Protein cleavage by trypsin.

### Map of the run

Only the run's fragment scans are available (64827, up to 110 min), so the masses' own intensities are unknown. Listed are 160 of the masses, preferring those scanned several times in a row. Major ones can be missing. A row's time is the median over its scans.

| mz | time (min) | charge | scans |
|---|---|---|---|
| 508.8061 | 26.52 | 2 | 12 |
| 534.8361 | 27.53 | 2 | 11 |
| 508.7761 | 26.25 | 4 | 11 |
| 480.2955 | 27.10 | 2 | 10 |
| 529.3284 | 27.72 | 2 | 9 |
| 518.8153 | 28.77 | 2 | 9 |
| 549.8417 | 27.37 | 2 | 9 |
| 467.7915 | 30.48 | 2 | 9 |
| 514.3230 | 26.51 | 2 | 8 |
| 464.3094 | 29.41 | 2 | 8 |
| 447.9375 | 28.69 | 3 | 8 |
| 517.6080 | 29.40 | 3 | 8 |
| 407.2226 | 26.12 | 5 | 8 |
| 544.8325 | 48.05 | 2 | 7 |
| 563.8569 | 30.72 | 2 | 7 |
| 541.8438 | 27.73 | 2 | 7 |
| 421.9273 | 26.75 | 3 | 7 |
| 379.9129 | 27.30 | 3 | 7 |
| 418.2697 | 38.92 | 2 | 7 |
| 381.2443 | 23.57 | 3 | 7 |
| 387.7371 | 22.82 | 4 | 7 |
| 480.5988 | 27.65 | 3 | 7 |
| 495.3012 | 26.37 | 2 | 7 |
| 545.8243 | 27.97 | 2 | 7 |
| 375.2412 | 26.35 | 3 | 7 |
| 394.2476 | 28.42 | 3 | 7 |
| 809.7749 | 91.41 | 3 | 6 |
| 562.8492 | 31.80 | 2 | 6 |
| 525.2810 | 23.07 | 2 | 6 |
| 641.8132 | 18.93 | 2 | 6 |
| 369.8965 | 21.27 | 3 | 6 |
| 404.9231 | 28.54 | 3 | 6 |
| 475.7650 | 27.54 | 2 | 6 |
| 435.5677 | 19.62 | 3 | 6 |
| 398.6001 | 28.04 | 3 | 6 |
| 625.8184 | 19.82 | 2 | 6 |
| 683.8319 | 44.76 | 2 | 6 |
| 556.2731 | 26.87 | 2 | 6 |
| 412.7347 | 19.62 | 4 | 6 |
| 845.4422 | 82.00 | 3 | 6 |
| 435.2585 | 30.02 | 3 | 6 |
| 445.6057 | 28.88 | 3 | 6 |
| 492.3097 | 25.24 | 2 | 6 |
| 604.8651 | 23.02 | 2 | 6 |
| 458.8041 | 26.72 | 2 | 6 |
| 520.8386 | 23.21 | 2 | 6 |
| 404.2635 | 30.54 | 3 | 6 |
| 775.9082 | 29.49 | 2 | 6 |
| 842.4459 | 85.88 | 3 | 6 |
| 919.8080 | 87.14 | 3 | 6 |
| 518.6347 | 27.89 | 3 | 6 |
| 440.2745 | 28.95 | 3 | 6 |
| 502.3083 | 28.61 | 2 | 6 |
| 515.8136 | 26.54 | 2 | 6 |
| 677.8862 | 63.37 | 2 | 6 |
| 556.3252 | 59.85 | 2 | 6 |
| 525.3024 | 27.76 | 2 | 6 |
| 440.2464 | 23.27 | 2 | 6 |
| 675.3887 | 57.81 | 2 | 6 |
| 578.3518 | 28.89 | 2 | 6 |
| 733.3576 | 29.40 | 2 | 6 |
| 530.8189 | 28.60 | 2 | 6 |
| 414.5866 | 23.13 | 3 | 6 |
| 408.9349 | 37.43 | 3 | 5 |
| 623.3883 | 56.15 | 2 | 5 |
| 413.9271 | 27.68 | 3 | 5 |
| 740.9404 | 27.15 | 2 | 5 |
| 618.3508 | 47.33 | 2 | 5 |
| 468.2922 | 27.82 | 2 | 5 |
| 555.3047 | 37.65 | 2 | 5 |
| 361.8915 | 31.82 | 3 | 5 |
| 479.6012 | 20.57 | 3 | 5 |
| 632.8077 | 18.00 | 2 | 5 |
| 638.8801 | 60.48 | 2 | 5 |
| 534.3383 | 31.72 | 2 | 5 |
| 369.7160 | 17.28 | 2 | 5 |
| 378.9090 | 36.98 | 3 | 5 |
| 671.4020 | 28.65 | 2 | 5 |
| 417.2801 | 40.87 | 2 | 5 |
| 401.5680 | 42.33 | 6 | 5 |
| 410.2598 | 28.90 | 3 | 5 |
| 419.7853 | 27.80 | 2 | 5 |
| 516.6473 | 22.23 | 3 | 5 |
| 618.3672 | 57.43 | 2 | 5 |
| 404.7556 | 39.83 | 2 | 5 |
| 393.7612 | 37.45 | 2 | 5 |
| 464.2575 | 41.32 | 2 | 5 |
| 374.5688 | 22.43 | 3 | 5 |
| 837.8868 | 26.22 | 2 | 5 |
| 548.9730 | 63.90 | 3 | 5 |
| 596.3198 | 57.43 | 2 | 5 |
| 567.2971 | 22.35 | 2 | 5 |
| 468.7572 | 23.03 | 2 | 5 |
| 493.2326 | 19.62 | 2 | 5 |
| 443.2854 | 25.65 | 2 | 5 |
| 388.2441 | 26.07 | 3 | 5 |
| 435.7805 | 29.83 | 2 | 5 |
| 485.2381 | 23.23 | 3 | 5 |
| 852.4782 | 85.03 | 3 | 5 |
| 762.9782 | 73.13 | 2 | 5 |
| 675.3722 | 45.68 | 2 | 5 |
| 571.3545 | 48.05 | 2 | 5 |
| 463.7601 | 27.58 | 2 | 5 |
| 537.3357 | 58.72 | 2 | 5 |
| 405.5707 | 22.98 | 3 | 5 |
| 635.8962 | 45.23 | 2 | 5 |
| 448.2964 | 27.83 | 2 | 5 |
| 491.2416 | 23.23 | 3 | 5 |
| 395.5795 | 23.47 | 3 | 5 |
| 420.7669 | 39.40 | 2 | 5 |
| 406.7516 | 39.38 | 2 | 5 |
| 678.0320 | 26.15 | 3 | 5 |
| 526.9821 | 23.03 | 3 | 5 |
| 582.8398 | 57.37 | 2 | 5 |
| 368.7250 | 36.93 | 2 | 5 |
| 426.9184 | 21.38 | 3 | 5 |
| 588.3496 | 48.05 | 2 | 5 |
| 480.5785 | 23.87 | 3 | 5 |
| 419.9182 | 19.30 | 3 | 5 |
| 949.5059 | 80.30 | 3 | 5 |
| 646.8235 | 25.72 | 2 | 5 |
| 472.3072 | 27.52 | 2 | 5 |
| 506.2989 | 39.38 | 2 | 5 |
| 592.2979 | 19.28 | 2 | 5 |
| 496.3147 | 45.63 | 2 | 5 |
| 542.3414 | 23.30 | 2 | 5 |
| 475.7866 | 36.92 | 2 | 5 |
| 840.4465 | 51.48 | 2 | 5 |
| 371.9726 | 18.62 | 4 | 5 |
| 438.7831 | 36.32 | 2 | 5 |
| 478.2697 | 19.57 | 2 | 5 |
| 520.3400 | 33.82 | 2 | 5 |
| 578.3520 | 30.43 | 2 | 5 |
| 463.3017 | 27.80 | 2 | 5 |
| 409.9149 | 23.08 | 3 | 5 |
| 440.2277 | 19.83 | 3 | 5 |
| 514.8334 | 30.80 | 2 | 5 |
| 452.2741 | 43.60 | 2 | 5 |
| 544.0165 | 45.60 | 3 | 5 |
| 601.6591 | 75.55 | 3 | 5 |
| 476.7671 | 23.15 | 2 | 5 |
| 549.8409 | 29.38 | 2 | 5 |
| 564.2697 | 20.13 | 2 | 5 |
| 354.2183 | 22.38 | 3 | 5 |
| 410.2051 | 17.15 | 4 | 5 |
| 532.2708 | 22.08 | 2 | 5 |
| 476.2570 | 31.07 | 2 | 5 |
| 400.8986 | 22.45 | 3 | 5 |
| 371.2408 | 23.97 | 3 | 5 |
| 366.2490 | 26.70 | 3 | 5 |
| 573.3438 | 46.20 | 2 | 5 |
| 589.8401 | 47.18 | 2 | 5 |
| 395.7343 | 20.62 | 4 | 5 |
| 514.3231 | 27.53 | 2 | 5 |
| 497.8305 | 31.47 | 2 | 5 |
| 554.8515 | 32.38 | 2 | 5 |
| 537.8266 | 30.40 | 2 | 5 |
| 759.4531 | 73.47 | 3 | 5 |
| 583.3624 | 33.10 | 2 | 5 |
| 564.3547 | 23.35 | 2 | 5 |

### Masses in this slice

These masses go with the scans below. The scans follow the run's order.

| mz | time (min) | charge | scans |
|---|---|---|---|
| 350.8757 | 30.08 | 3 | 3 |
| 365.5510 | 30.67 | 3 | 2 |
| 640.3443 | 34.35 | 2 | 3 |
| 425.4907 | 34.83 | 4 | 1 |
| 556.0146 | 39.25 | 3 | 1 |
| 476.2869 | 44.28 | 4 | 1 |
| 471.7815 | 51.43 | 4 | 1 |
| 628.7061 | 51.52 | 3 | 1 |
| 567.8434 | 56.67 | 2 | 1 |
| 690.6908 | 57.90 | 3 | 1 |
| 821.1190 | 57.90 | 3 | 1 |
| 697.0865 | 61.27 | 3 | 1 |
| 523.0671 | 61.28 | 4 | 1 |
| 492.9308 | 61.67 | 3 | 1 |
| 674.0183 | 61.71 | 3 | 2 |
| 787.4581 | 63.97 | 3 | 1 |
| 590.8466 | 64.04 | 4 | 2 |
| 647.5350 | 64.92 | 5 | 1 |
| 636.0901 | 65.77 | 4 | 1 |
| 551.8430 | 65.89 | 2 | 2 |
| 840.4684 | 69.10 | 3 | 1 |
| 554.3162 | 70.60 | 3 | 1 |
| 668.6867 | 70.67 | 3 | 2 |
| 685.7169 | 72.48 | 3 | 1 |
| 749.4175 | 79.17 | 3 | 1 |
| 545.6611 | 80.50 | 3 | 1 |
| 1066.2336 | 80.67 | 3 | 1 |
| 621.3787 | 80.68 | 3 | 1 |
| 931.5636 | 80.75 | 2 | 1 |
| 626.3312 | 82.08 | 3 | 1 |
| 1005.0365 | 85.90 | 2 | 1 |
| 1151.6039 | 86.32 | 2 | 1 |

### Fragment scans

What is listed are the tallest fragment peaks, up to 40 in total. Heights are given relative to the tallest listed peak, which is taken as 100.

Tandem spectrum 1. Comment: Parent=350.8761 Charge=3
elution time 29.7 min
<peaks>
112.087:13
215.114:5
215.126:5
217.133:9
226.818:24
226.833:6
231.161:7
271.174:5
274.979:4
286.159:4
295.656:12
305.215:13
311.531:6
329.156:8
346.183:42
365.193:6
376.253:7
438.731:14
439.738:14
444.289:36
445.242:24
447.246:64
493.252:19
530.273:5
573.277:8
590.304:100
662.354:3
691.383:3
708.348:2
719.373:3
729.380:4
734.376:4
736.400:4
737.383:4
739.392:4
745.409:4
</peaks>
Ions assigned:
  112.087 imm(R-NH3)
  215.114 y2-NH3
  231.161 b1++
  271.174 b2-NH3++
  295.656 y6++
  305.215 tag ion
  329.156 y4-NH3
  346.183 y4
  493.252 y5
  573.277 y6-NH3
  590.304 y6
Candidate peptides: {"[+304.2071]-RPFGGGR": "90%"}

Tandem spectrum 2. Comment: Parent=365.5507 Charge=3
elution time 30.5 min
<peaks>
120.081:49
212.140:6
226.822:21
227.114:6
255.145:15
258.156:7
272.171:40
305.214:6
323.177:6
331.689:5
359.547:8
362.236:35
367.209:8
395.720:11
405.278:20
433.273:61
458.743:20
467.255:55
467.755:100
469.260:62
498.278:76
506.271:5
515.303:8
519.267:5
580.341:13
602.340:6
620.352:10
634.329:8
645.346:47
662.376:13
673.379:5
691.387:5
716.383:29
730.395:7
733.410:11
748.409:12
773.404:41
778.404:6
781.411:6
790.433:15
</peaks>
Ions assigned:
  120.081 imm(F)
  255.145 y2-NH3
  258.156 y4++
  272.171 y2
  305.214 tag ion
  323.177 y5-NH3++
  331.689 y5++
  359.547 p-H2O+++
  362.236 b1
  367.209 y6++
  405.278 a2
  433.273 b2
  498.278 y4-NH3
  515.303 y4
  580.341 b3
  645.346 y5-NH3
  662.376 y5
  716.383 y6-NH3
  733.410 y6
Candidate peptides: {"[+304.2071]-GAFSRPR": "95%"}

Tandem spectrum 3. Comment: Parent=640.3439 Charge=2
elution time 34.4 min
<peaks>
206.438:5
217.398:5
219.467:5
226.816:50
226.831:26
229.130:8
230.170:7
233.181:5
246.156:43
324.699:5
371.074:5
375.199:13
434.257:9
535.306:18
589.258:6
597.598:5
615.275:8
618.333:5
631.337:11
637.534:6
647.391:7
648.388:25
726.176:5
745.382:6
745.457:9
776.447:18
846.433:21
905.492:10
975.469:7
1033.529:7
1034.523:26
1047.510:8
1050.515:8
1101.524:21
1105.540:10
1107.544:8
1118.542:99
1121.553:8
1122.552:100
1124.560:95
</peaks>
Ions assigned:
  229.130 y2-NH3
  246.156 y2
  375.199 y3
  434.257 b1
  535.306 b2
  615.275 y5-NH3
  631.337 p-H2O++
  648.388 b3
  745.382 y6
  776.447 b4
  846.433 y7
  905.492 b5
  1034.523 b6
Candidate peptides: {"[+304.2071]-ETIQEEAR": "99%"}

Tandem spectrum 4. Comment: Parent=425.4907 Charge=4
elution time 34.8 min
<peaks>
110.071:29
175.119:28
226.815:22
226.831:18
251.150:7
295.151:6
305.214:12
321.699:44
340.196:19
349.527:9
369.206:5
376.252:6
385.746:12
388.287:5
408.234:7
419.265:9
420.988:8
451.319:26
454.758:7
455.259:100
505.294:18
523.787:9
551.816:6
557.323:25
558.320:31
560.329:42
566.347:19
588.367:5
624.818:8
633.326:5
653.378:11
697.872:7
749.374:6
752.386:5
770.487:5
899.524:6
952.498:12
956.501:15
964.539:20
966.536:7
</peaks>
Ions assigned:
  110.071 imm(H)
  305.214 tag ion
  349.527 b6+++
  420.988 p-H2O++++
  451.319 y1
  455.259 b5++
  523.787 b6++
  566.347 y2
  624.818 b8++
  653.378 y3
Candidate peptides: {"[+304.2071]-RIGYDHSDK[+304.2071]": "98%"}

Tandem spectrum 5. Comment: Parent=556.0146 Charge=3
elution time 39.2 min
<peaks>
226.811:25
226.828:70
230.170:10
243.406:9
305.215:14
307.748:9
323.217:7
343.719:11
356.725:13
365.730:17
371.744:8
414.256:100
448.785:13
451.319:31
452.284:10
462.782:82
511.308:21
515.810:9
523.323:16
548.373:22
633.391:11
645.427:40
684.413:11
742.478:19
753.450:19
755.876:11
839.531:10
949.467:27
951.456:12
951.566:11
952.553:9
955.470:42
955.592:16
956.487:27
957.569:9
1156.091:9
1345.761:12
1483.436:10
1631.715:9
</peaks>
Ions assigned:
  305.215 tag ion
  323.217 y3++
  356.725 b4-H2O++
  365.730 b4++
  371.744 y4++
  414.256 b5++
  451.319 y1
  462.782 b6++
  511.308 b7++
  548.373 y2
  645.427 y3
  742.478 y4
  839.531 y5
Candidate peptides: {"[+304.2071]-RATPPPPPPK[+304.2071]": "99%"}

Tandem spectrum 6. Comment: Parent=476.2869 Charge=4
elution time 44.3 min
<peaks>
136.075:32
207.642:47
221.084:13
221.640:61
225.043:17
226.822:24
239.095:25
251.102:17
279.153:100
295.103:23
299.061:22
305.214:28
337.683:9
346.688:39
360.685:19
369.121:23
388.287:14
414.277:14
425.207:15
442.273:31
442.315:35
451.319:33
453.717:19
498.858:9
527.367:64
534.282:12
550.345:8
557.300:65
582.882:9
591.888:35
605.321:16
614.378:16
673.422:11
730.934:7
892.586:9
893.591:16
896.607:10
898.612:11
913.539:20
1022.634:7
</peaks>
Ions assigned:
  136.075 imm(Y)
  221.640 b1++
  279.153 b2++
  305.214 tag ion
  360.685 b3++
  414.277 a1
  425.207 b4++
  442.273 b1
  442.315 y2++
  451.319 y1
  453.717 b5++
  498.858 y3++
  527.367 y4++
  557.300 b2
  582.882 y5-H2O++
  591.888 y5++
  673.422 y6++
  730.934 y7++
Candidate peptides: {"[+304.2071]-HDYEGLK[+304.2071]K[+304.2071]": "99%"}

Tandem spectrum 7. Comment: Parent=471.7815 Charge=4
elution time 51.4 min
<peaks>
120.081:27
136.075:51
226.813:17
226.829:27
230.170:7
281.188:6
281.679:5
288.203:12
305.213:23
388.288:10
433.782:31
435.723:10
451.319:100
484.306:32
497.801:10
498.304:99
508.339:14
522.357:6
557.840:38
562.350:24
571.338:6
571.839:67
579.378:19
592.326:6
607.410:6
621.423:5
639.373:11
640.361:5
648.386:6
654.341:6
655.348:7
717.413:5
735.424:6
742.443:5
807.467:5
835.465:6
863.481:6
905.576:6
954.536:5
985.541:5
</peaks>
Ions assigned:
  120.081 imm(F)
  136.075 imm(Y)
  281.679 y2-NH3++
  305.213 tag ion
  433.782 b2++
  451.319 y1
  498.304 b3++
  562.350 y2-NH3
  571.839 b4++
  579.378 y2
  742.443 y3
Candidate peptides: {"[+304.2071]-EK[+304.2071]EFYQK[+304.2071]": "99%"}

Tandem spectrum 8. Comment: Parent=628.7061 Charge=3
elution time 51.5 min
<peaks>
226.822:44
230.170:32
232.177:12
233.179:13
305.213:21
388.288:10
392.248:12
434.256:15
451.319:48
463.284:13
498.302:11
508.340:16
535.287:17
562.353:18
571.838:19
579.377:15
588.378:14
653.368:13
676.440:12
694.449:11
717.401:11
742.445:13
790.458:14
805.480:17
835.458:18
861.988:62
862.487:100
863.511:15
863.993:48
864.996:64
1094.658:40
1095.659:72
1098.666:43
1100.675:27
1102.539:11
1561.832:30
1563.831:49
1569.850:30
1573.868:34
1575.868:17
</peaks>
The same neutral mass as scan 7, in a different charge state and at about the same time. The peaks in common include that scan's b3++, b4++, y1, y2 and y3.
Ions assigned:
  305.213 tag ion
  434.256 b1
  451.319 y1
  498.302 b3++
  562.353 y2-NH3
  571.838 b4++
  579.377 y2
  653.368 b5++
  717.401 b6++
  742.445 y3
Candidate peptides: {"[+304.2071]-EK[+304.2071]EFYQK[+304.2071]": "99%"}

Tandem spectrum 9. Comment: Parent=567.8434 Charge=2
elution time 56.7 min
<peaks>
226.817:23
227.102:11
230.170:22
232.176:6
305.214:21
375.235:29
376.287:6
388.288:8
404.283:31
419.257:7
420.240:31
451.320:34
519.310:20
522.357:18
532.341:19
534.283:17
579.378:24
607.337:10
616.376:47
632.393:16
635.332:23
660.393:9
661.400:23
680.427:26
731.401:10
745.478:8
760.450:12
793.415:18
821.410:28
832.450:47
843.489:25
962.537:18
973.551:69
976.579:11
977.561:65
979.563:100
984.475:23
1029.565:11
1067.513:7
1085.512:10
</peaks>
Ions assigned:
  305.214 tag ion
  376.287 a1
  404.283 b1
  519.310 b2
  616.376 y5
  632.393 b3
  731.401 y6
  745.478 b4
Candidate peptides: {"[+304.2071]-VDLINTR": "90%"}

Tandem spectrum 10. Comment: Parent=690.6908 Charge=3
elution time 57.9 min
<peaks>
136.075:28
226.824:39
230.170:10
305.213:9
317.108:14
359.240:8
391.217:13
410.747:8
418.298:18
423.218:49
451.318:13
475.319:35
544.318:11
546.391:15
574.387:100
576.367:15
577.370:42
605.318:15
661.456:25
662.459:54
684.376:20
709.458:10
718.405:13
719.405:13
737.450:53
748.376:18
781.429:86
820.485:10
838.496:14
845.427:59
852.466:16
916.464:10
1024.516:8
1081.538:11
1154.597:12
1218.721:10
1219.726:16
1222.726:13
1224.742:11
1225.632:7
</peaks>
Ions assigned:
  136.075 imm(Y)
  305.213 tag ion
  317.108 int. SGGD
  359.240 y3
  391.217 y8-CH4SO++
  418.298 b1
  423.218 y8++
  475.319 b2
  544.318 y5
  546.391 a3
  574.387 b3
  684.376 y7-CH4SO
  709.458 a4
  737.450 b4
  748.376 y7
  781.429 y8-CH4SO
  820.485 b5-H2O
  838.496 b5
  845.427 y8
  852.466 y9-CH4SO
  916.464 y9
  1024.516 y11-CH4SO
  1081.538 y12-CH4SO
  1154.597 b9
  1225.632 b10
Candidate peptides: {"[+304.2071]-IGVYTSGGDAPGM[+15.9949]NAAIR": "99%"}

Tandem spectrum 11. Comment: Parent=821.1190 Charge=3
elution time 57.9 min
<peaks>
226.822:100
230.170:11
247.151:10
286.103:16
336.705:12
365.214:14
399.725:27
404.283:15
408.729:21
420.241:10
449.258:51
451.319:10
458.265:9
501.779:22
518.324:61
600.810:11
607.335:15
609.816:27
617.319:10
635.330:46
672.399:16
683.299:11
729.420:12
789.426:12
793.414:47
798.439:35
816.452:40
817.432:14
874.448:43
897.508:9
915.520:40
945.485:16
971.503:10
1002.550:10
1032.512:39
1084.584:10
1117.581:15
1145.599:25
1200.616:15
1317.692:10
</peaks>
Ions assigned:
  404.283 b1
  420.241 y8-H2O++
  518.324 b2
  729.420 y14++
  798.439 b6-H2O
  816.452 b6
  915.520 b16++
  971.503 y20++
  1002.550 b8
Candidate peptides: {"[+304.2071]-VNSPGGSVTASEVIRAELAAAR at M+2": "50%", "something else": "50%"}

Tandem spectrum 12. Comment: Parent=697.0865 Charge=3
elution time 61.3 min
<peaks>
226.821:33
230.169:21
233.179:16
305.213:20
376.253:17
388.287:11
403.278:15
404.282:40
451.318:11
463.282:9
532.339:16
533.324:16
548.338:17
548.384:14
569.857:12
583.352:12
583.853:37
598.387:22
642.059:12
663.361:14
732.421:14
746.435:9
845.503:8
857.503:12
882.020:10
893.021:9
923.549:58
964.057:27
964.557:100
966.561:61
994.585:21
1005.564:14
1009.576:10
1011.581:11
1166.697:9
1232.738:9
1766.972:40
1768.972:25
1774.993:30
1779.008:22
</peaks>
Ions assigned:
  305.213 tag ion
  376.253 b1
  463.282 b2
  548.338 b5++
  583.853 b6++
  598.387 y2
  663.361 b4
  746.435 b9++
  857.503 y10++
  923.549 y5
  994.585 y6
  1166.697 b6
Candidate peptides: {"[+304.2071]-ASAEK[+304.2071]APEVK[+304.2071]F": "99%"}

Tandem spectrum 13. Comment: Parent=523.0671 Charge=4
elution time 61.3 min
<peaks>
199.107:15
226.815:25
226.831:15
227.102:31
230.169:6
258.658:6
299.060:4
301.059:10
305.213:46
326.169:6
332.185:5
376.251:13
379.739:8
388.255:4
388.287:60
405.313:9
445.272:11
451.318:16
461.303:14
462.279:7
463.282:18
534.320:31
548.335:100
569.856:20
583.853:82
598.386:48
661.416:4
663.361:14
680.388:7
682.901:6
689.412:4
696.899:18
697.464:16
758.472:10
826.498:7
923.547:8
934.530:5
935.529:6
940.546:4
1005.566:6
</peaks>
The same neutral mass as scan 12, in a different charge state and at about the same time. Recurring here: scan 12's b1, b2, b4, b5++, b6++, y2 and y5.
Ions assigned:
  199.107 int. PE-CO
  227.102 int. PE
  305.213 tag ion
  326.169 int. PEV
  376.251 b1
  445.272 b2-H2O
  462.279 y5++
  463.282 b2
  534.320 b3
  548.335 b5++
  583.853 b6++
  598.386 y2
  661.416 int. EVK[+304.2071]
  663.361 b4
  696.899 b8++
  758.472 int. PEVK[+304.2071]
  826.498 y4
  923.547 y5
Candidate peptides: {"[+304.2071]-ASAEK[+304.2071]APEVK[+304.2071]F": "99%"}

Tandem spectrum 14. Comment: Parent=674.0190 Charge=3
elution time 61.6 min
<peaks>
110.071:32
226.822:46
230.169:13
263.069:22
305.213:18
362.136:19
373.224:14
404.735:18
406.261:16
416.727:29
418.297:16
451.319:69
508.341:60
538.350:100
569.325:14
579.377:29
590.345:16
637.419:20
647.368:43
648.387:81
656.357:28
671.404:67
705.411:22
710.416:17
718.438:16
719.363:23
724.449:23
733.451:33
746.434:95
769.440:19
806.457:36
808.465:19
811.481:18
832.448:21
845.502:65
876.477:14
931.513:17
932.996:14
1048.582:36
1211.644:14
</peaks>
Ions assigned:
  305.213 tag ion
  406.261 b1
  451.319 y1
  579.377 y2
  648.387 b3
  710.416 y3
  876.477 b5
Candidate peptides: {"[+304.2071]-TLEPMSAEM[+15.9949]MQK[+304.2071]": "95%"}
Apparently also in the isolation window: [+304.2071]-GLDGVVM[+15.9949]DTSSVSK[+304.2071] (3+, m/z 673.70): y2 538.350, b3 590.345, y3 637.419, b4 647.368, y4 724.449, b5 746.434, y5 811.481, b6 845.502

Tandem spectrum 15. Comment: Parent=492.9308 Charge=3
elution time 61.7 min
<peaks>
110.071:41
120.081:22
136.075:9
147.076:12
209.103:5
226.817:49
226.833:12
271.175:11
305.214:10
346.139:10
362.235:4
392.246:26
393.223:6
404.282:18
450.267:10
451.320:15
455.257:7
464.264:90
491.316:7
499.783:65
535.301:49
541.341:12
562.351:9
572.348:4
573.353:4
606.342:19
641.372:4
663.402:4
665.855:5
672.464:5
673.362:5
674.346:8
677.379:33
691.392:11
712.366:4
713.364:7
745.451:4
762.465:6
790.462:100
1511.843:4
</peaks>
Ions assigned:
  110.071 imm(H)
  120.081 imm(F)
  147.076 y1
  209.103 int. HA
  305.214 tag ion
  392.246 b1
  393.223 int. ALHA
  455.257 b6-H2O++
  464.264 b6++
  491.316 b2
  499.783 b7++
  535.301 b8++
  606.342 b3
  665.855 b10++
  677.379 b4
  762.465 a5
  790.462 b5
Candidate peptides: {"[+304.2071]-SVDALHAAFNQ": "99%"}

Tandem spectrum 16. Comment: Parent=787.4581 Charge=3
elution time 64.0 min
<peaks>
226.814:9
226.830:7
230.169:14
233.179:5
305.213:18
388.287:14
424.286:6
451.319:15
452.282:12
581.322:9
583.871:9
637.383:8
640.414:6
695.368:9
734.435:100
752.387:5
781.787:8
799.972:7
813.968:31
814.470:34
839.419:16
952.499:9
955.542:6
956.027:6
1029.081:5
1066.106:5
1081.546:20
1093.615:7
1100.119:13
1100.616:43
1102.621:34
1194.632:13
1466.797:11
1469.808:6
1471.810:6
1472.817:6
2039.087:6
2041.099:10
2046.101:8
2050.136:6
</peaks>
Ions assigned:
  305.213 tag ion
  424.286 a1
  451.319 y1
  452.282 b1
  581.322 b2
  583.871 y5++
  637.383 y3
  640.414 y6++
  695.368 b3
  734.435 y4
  752.387 b4
  781.787 p-NH3+++
  813.968 b9++
  814.470 b9++ isotope
  839.419 b5
  952.499 b6
  1081.546 b7
  1194.632 b8
Candidate peptides: {"[+304.2071]-FENGSIEIK[+304.2071]PGEK[+304.2071]": "99%"}

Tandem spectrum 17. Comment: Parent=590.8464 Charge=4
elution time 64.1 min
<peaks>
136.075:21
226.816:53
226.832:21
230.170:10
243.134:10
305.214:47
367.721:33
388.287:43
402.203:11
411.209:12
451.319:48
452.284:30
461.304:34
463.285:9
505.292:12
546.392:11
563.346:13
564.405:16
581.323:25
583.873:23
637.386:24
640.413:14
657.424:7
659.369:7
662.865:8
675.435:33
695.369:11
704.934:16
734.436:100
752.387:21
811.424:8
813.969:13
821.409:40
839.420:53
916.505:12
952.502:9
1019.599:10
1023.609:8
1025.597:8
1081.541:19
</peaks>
The same neutral mass as scan 16, in a different charge state and at about the same time. The peaks in common include scan 16's b6, b7, b9++, y1, y3, y4, y5++ and y6++.
Ions assigned:
  243.134 int. IE
  305.214 tag ion
  367.721 y4++
  451.319 y1
  452.284 b1
  546.392 int. IK[+304.2071]
  581.323 b2
  583.873 y5++
  637.386 y3
  640.413 y6++
  657.424 int. EIK[+304.2071]-H2O
  675.435 int. EIK[+304.2071]
  695.369 b3
  704.934 y7++
  734.436 y4
  752.387 b4
  811.424 a5
  813.969 b9++
  821.409 b5-H2O
  839.420 b5
  952.502 b6
  1081.541 b7
Candidate peptides: {"[+304.2071]-FENGSIEIK[+304.2071]PGEK[+304.2071]": "99%"}

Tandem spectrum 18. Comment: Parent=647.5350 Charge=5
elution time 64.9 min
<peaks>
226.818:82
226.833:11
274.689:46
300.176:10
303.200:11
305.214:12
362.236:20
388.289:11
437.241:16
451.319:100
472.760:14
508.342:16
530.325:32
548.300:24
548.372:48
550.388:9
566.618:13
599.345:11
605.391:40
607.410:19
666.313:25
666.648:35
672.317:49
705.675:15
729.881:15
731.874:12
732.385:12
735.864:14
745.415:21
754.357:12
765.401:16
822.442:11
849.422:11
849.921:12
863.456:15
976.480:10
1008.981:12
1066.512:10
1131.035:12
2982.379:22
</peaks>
Ions assigned:
  274.689 y2++
  303.200 y3++
  305.214 tag ion
  451.319 y1
  548.372 y2
  566.618 b11+++
  605.391 y3
  754.357 b16+++
  849.422 b11++
  849.921 b11++ isotope
  1066.512 b15++
  1131.035 b16++
Candidate peptides: {"[+304.2071]-HYHFNDTLHLDM[+15.9949]STVEPSLAGPK[+304.2071]": "90%"}

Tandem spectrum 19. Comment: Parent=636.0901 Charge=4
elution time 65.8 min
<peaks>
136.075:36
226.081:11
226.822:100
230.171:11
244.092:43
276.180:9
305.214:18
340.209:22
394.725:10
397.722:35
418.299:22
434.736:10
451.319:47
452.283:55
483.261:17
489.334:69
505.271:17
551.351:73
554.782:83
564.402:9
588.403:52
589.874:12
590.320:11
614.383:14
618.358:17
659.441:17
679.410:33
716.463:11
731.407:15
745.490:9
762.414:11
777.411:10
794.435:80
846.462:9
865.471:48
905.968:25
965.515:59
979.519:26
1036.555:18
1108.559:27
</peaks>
Ions assigned:
  305.214 tag ion
  418.299 b1
  434.736 y7++
  483.261 y8++
  489.334 b2
  588.403 b3
  659.441 b4
  716.463 b5
  731.407 y6
  905.968 b15++
  965.515 y8
  1036.555 y9
Candidate peptides: {"[+304.2071]-IAVAGGQENM[+15.9949]TLAPHLLENSR": "90%"}

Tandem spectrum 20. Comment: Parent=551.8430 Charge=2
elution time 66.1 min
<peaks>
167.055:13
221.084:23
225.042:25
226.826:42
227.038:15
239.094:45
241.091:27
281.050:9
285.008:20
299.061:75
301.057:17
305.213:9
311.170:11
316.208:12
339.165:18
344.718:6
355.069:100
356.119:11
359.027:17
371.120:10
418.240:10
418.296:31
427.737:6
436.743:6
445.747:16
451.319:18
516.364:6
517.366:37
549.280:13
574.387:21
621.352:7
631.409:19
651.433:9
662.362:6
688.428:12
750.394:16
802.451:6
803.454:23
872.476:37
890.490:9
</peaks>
Ions assigned: no ion series assigned
Candidate peptides: unknown

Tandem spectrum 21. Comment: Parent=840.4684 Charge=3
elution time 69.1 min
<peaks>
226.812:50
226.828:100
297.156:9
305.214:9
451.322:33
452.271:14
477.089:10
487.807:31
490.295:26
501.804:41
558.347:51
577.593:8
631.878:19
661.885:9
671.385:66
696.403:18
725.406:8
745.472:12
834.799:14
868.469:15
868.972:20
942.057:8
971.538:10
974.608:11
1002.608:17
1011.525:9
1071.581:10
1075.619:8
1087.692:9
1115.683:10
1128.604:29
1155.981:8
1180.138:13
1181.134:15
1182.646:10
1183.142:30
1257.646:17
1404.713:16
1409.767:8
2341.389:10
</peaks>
Ions assigned:
  297.156 int. PAQ
  305.214 tag ion
  452.271 b6++
  501.804 b7++
  558.347 b8++
  631.878 b9++
  671.385 y6
  696.403 b10++
  834.799 p-NH3+++
  868.469 b14++
  868.972 b14++ isotope
  974.608 a7
  1002.608 b7
  1071.581 y10
  1087.692 a8
  1115.683 b8
  1128.604 y11
  1257.646 y12
  1404.713 y13
Candidate peptides: {"[+304.2071]-RVAGQSVIFEGTEGLPAQISR": "90%"}

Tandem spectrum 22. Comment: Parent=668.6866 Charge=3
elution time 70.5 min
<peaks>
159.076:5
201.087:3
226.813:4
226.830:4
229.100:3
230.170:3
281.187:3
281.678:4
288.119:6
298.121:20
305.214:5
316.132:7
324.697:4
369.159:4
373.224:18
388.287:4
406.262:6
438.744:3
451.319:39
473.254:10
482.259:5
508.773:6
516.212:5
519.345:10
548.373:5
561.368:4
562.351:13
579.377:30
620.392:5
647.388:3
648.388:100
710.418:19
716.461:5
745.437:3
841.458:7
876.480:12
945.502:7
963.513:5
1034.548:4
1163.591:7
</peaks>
Against scan 14, the neutral mass is about 16.00 Da lighter. The peaks in common include scan 14's b1, b3, b5, y1, y2 and y3.
Ions assigned:
  159.076 int. SA
  201.087 int. AE
  229.100 int. PM
  281.678 y2-NH3++
  288.119 int. SAE
  298.121 int. PMS-H2O
  305.214 tag ion
  316.132 int. PMS
  406.262 b1
  451.319 y1
  516.212 int. PMSAE
  519.345 b2
  561.368 y2-H2O
  562.351 y2-NH3
  579.377 y2
  620.392 a3
  648.388 b3
  710.418 y3
  745.437 b4
  841.458 y4
  876.480 b5
  945.502 b6-H2O
  963.513 b6
  1034.548 b7
  1163.591 b8
Candidate peptides: {"[+304.2071]-TLEPMSAEMMQK[+304.2071]": "99%"}

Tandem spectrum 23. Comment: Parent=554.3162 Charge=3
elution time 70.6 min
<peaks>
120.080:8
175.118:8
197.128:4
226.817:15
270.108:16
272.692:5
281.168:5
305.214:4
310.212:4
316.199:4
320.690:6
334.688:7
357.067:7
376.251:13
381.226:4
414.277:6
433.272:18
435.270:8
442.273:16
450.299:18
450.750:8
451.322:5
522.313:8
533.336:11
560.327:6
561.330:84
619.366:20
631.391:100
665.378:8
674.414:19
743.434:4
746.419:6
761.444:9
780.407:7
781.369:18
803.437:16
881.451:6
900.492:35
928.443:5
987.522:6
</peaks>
Ions assigned:
  120.080 imm(F)
  175.118 y1
  197.128 int. PV
  270.108 int. PGD
  305.214 tag ion
  310.212 int. PVL
  316.199 y5++
  376.251 b1
  433.272 b2
  435.270 y3
  450.750 y8++
  533.336 a3
  561.330 b3
  631.391 y5
  674.414 b4
  743.434 b5-H2O
  746.419 y6
  761.444 b5
  803.437 y7
  900.492 y8
  987.522 y9
Candidate peptides: {"[+304.2071]-AGQLSPGDPVLFR": "99%"}
Apparently also in the isolation window: [+304.2071]-METDFLPPHLR (3+, m/z 553.97): y4 522.313, y5 619.366, b4 781.369, b5 928.443

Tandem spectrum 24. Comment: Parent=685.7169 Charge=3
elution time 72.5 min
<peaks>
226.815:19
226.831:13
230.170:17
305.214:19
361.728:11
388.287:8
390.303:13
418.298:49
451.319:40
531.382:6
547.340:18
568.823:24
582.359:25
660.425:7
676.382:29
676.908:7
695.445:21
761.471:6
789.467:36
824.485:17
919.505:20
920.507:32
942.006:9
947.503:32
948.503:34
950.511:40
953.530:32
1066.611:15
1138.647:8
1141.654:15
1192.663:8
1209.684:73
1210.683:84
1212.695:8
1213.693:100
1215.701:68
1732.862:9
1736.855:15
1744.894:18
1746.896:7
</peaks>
Ions assigned:
  305.214 tag ion
  361.728 y3++
  390.303 a1
  418.298 b1
  451.319 y1
  531.382 b2
  568.823 y6++
  660.425 b3
  919.505 b6
Candidate peptides: {"[+304.2071]-LIESGDWLDRDK[+304.2071]": "99%"}

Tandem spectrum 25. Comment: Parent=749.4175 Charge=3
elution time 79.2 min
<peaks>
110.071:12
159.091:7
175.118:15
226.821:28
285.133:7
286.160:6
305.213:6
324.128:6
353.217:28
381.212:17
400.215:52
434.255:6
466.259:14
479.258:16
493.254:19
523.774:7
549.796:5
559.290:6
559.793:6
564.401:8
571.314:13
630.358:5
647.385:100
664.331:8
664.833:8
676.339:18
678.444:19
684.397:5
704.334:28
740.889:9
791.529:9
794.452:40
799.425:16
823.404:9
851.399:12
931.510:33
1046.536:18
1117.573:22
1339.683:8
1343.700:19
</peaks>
Ions assigned:
  110.071 imm(H)
  159.091 imm(W)
  286.160 b2++
  305.213 tag ion
  400.215 b4++
  434.255 b1
  493.254 b5++
  549.796 b6++
  564.401 y2
  571.314 b2
  664.331 b8++
  664.833 b8++ isotope
  678.444 y3
  684.397 b3
  791.529 y4
  799.425 b4
Candidate peptides: {"[+304.2071]-EHLDWINDQINK[+304.2071]L": "99%"}

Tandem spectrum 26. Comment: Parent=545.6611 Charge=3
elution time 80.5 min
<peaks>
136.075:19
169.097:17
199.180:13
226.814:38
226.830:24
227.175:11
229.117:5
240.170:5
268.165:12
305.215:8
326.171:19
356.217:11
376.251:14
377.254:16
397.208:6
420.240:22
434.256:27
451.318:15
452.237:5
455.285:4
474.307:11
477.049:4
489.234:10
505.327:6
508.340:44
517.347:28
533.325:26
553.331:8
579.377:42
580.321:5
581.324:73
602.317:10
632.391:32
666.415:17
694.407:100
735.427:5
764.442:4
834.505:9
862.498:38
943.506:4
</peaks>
Ions assigned:
  136.075 imm(Y)
  199.180 a2
  227.175 b2
  305.215 tag ion
  326.171 int. EVP
  356.217 b3
  451.318 y1
  455.285 b4
  489.234 int. PVEY
  508.340 y2
  579.377 y3
  602.317 int. PVEYI
  943.506 b8
Candidate peptides: {"LIEVPVEYIAGK[+304.2071]": "99%"}

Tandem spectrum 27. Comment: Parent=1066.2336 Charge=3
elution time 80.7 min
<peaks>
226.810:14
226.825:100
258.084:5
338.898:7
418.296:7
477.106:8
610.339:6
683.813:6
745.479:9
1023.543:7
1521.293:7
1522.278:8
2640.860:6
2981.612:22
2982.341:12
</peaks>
Ions assigned: no ion series assigned
Candidate peptides: not identified

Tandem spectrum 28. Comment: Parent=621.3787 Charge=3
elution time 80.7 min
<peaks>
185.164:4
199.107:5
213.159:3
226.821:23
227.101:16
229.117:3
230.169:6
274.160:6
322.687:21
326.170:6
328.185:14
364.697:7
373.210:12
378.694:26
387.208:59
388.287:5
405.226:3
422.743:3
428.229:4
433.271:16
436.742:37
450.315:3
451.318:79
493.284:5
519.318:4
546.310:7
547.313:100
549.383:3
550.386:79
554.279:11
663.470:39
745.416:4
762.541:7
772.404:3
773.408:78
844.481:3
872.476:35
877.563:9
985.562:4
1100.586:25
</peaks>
Ions assigned:
  185.164 int. VL-CO
  199.107 int. PE-CO
  213.159 int. VL
  227.101 int. PE
  229.117 int. EV
  326.170 int. PEV
  328.185 int. VLD
  433.271 b1
  451.318 y1
  519.318 a2
  547.313 b2
  550.386 y2
  554.279 int. PEVLD
  663.470 y3
  745.416 a4
  762.541 y4
  773.408 b4
  844.481 a5
  872.476 b5
  877.563 y5
  985.562 b6
  1100.586 b7
Candidate peptides: {"[+304.2071]-QNPEVLDVLVK[+304.2071]": "99%"}

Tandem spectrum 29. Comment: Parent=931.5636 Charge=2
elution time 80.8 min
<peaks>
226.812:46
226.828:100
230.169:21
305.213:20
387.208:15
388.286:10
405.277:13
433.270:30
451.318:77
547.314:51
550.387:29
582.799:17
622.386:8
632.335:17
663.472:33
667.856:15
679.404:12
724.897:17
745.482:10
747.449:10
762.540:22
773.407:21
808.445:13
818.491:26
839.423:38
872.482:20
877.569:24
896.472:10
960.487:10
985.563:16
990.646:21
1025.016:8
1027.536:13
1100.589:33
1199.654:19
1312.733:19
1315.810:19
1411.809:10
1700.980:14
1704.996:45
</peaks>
Same neutral mass as scan 28, in a different charge state and at about the same time. Recurring here: scan 28's b5, b6, b7, y1, y2, y3, y4 and y5.
Ions assigned:
  305.213 tag ion
  405.277 a1
  433.270 b1
  451.318 y1
  547.314 b2
  550.387 y2
  663.472 y3
  762.540 y4
  773.407 b4
  872.482 b5
  877.569 y5
  985.563 b6
  990.646 y6
  1100.589 b7
  1199.654 b8
  1312.733 b9
  1315.810 y9
  1411.809 b10
Candidate peptides: {"[+304.2071]-QNPEVLDVLVK[+304.2071]": "99%"}

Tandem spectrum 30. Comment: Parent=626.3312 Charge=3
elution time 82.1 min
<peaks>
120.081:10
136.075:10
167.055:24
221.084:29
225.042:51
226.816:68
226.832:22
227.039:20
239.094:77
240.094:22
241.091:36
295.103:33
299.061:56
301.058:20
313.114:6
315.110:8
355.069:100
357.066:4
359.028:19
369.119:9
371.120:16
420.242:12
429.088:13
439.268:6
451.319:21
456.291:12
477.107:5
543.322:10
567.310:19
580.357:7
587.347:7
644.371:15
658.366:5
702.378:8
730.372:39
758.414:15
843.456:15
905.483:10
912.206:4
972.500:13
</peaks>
Ions assigned:
  120.081 imm(F)
  136.075 imm(Y)
  420.242 b1
  439.268 y4-NH3
  456.291 y4
  543.322 y5
  567.310 b2
  644.371 y6
  702.378 a3
  730.372 b3
  758.414 y7
  843.456 b4
  905.483 y8
  972.500 b5
Candidate peptides: {"[+304.2071]-DFYLEFNTSPAIR": "99%"}

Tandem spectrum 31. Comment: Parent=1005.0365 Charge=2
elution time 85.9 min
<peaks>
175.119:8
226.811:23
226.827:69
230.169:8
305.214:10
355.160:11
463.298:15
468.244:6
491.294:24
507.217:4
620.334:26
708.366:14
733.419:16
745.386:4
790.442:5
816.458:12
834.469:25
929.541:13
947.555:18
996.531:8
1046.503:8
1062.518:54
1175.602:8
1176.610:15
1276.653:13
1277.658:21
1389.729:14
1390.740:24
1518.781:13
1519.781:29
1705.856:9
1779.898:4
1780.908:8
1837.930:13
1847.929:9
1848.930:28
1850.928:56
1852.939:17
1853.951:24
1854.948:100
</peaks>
Ions assigned:
  175.119 y1
  305.214 tag ion
  355.160 int. PQE
  463.298 a1
  468.244 int. IPQE
  491.294 b1
  507.217 y4-NH3
  620.334 b2
  708.366 y6
  733.419 b3
  816.458 b4-H2O
  834.469 b4
  929.541 b5-H2O
  947.555 b5
  996.531 p-NH3++
  1062.518 y9
  1175.602 y10
  1276.653 y11
  1389.729 y12
  1518.781 y13
Candidate peptides: {"[+304.2071]-WELTIPQELAYGER": "99%"}

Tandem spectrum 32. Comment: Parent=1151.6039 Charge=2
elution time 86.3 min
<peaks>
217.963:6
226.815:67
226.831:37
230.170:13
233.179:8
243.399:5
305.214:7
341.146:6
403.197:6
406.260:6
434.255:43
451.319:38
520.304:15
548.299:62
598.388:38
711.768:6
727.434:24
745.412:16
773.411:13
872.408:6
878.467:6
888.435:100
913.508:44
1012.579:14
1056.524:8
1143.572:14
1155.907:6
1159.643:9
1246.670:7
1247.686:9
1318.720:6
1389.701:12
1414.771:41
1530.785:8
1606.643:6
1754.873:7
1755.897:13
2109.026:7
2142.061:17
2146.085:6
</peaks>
Ions assigned:
  305.214 tag ion
  341.146 int. PQD
  403.197 int. PASF
  406.260 a1
  434.255 b1
  451.319 y1
  520.304 a2
  548.299 b2
  598.388 y2
  727.434 y3
  745.412 a4
  773.411 b4
  888.435 b5
  913.508 y4
  1012.579 y5
  1056.524 b7
  1143.572 b8
  1159.643 y6
  1246.670 y7
  1389.701 b10
  1414.771 y9
Candidate peptides: {"[+304.2071]-ENPQDPASFVWEFK[+304.2071]": "99%"}

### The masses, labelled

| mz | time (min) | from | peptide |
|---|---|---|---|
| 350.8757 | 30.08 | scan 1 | [+304.2071]-RPFGGGR |
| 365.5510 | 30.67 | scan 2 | [+304.2071]-GAFSRPR |
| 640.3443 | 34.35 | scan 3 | [+304.2071]-ETIQEEAR |
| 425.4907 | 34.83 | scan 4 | [+304.2071]-RIGYDHSDK[+304.2071] |
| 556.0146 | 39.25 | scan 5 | [+304.2071]-RATPPPPPPK[+304.2071] |
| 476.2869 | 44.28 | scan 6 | [+304.2071]-HDYEGLK[+304.2071]K[+304.2071] |
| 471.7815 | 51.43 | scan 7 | [+304.2071]-EK[+304.2071]EFYQK[+304.2071] |
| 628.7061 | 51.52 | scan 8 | [+304.2071]-EK[+304.2071]EFYQK[+304.2071] |
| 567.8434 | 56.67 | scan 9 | [+304.2071]-VDLINTR |
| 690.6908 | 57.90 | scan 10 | [+304.2071]-IGVYTSGGDAPGM[+15.9949]NAAIR |
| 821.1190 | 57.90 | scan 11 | [+304.2071]-VNSPGGSVTASEVIRAELAAAR at M+2 (uncertain) |
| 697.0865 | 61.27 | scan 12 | [+304.2071]-ASAEK[+304.2071]APEVK[+304.2071]F |
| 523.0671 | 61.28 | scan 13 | [+304.2071]-ASAEK[+304.2071]APEVK[+304.2071]F |
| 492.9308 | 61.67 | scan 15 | [+304.2071]-SVDALHAAFNQ |
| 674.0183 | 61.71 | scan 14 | [+304.2071]-TLEPMSAEM[+15.9949]MQK[+304.2071] |
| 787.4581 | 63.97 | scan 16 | [+304.2071]-FENGSIEIK[+304.2071]PGEK[+304.2071] |
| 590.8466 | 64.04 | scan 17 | [+304.2071]-FENGSIEIK[+304.2071]PGEK[+304.2071] |
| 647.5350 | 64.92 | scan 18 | [+304.2071]-HYHFNDTLHLDM[+15.9949]STVEPSLAGPK[+304.2071] |
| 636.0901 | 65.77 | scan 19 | [+304.2071]-IAVAGGQENM[+15.9949]TLAPHLLENSR |
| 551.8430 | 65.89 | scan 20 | unlabelled |
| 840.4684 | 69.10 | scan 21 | [+304.2071]-RVAGQSVIFEGTEGLPAQISR |
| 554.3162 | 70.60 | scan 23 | [+304.2071]-AGQLSPGDPVLFR |
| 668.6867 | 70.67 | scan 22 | [+304.2071]-TLEPMSAEMMQK[+304.2071] |
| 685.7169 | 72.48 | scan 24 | [+304.2071]-LIESGDWLDRDK[+304.2071] |
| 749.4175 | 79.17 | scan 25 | [+304.2071]-EHLDWINDQINK[+304.2071]L |
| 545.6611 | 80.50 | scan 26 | LIEVPVEYIAGK[+304.2071] |
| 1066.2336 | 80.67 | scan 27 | unlabelled |
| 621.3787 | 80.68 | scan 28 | [+304.2071]-QNPEVLDVLVK[+304.2071] |
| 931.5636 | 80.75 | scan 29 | [+304.2071]-QNPEVLDVLVK[+304.2071] |
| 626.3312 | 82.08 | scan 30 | [+304.2071]-DFYLEFNTSPAIR |
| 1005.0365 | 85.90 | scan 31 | [+304.2071]-WELTIPQELAYGER |
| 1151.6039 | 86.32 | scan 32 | [+304.2071]-ENPQDPASFVWEFK[+304.2071] |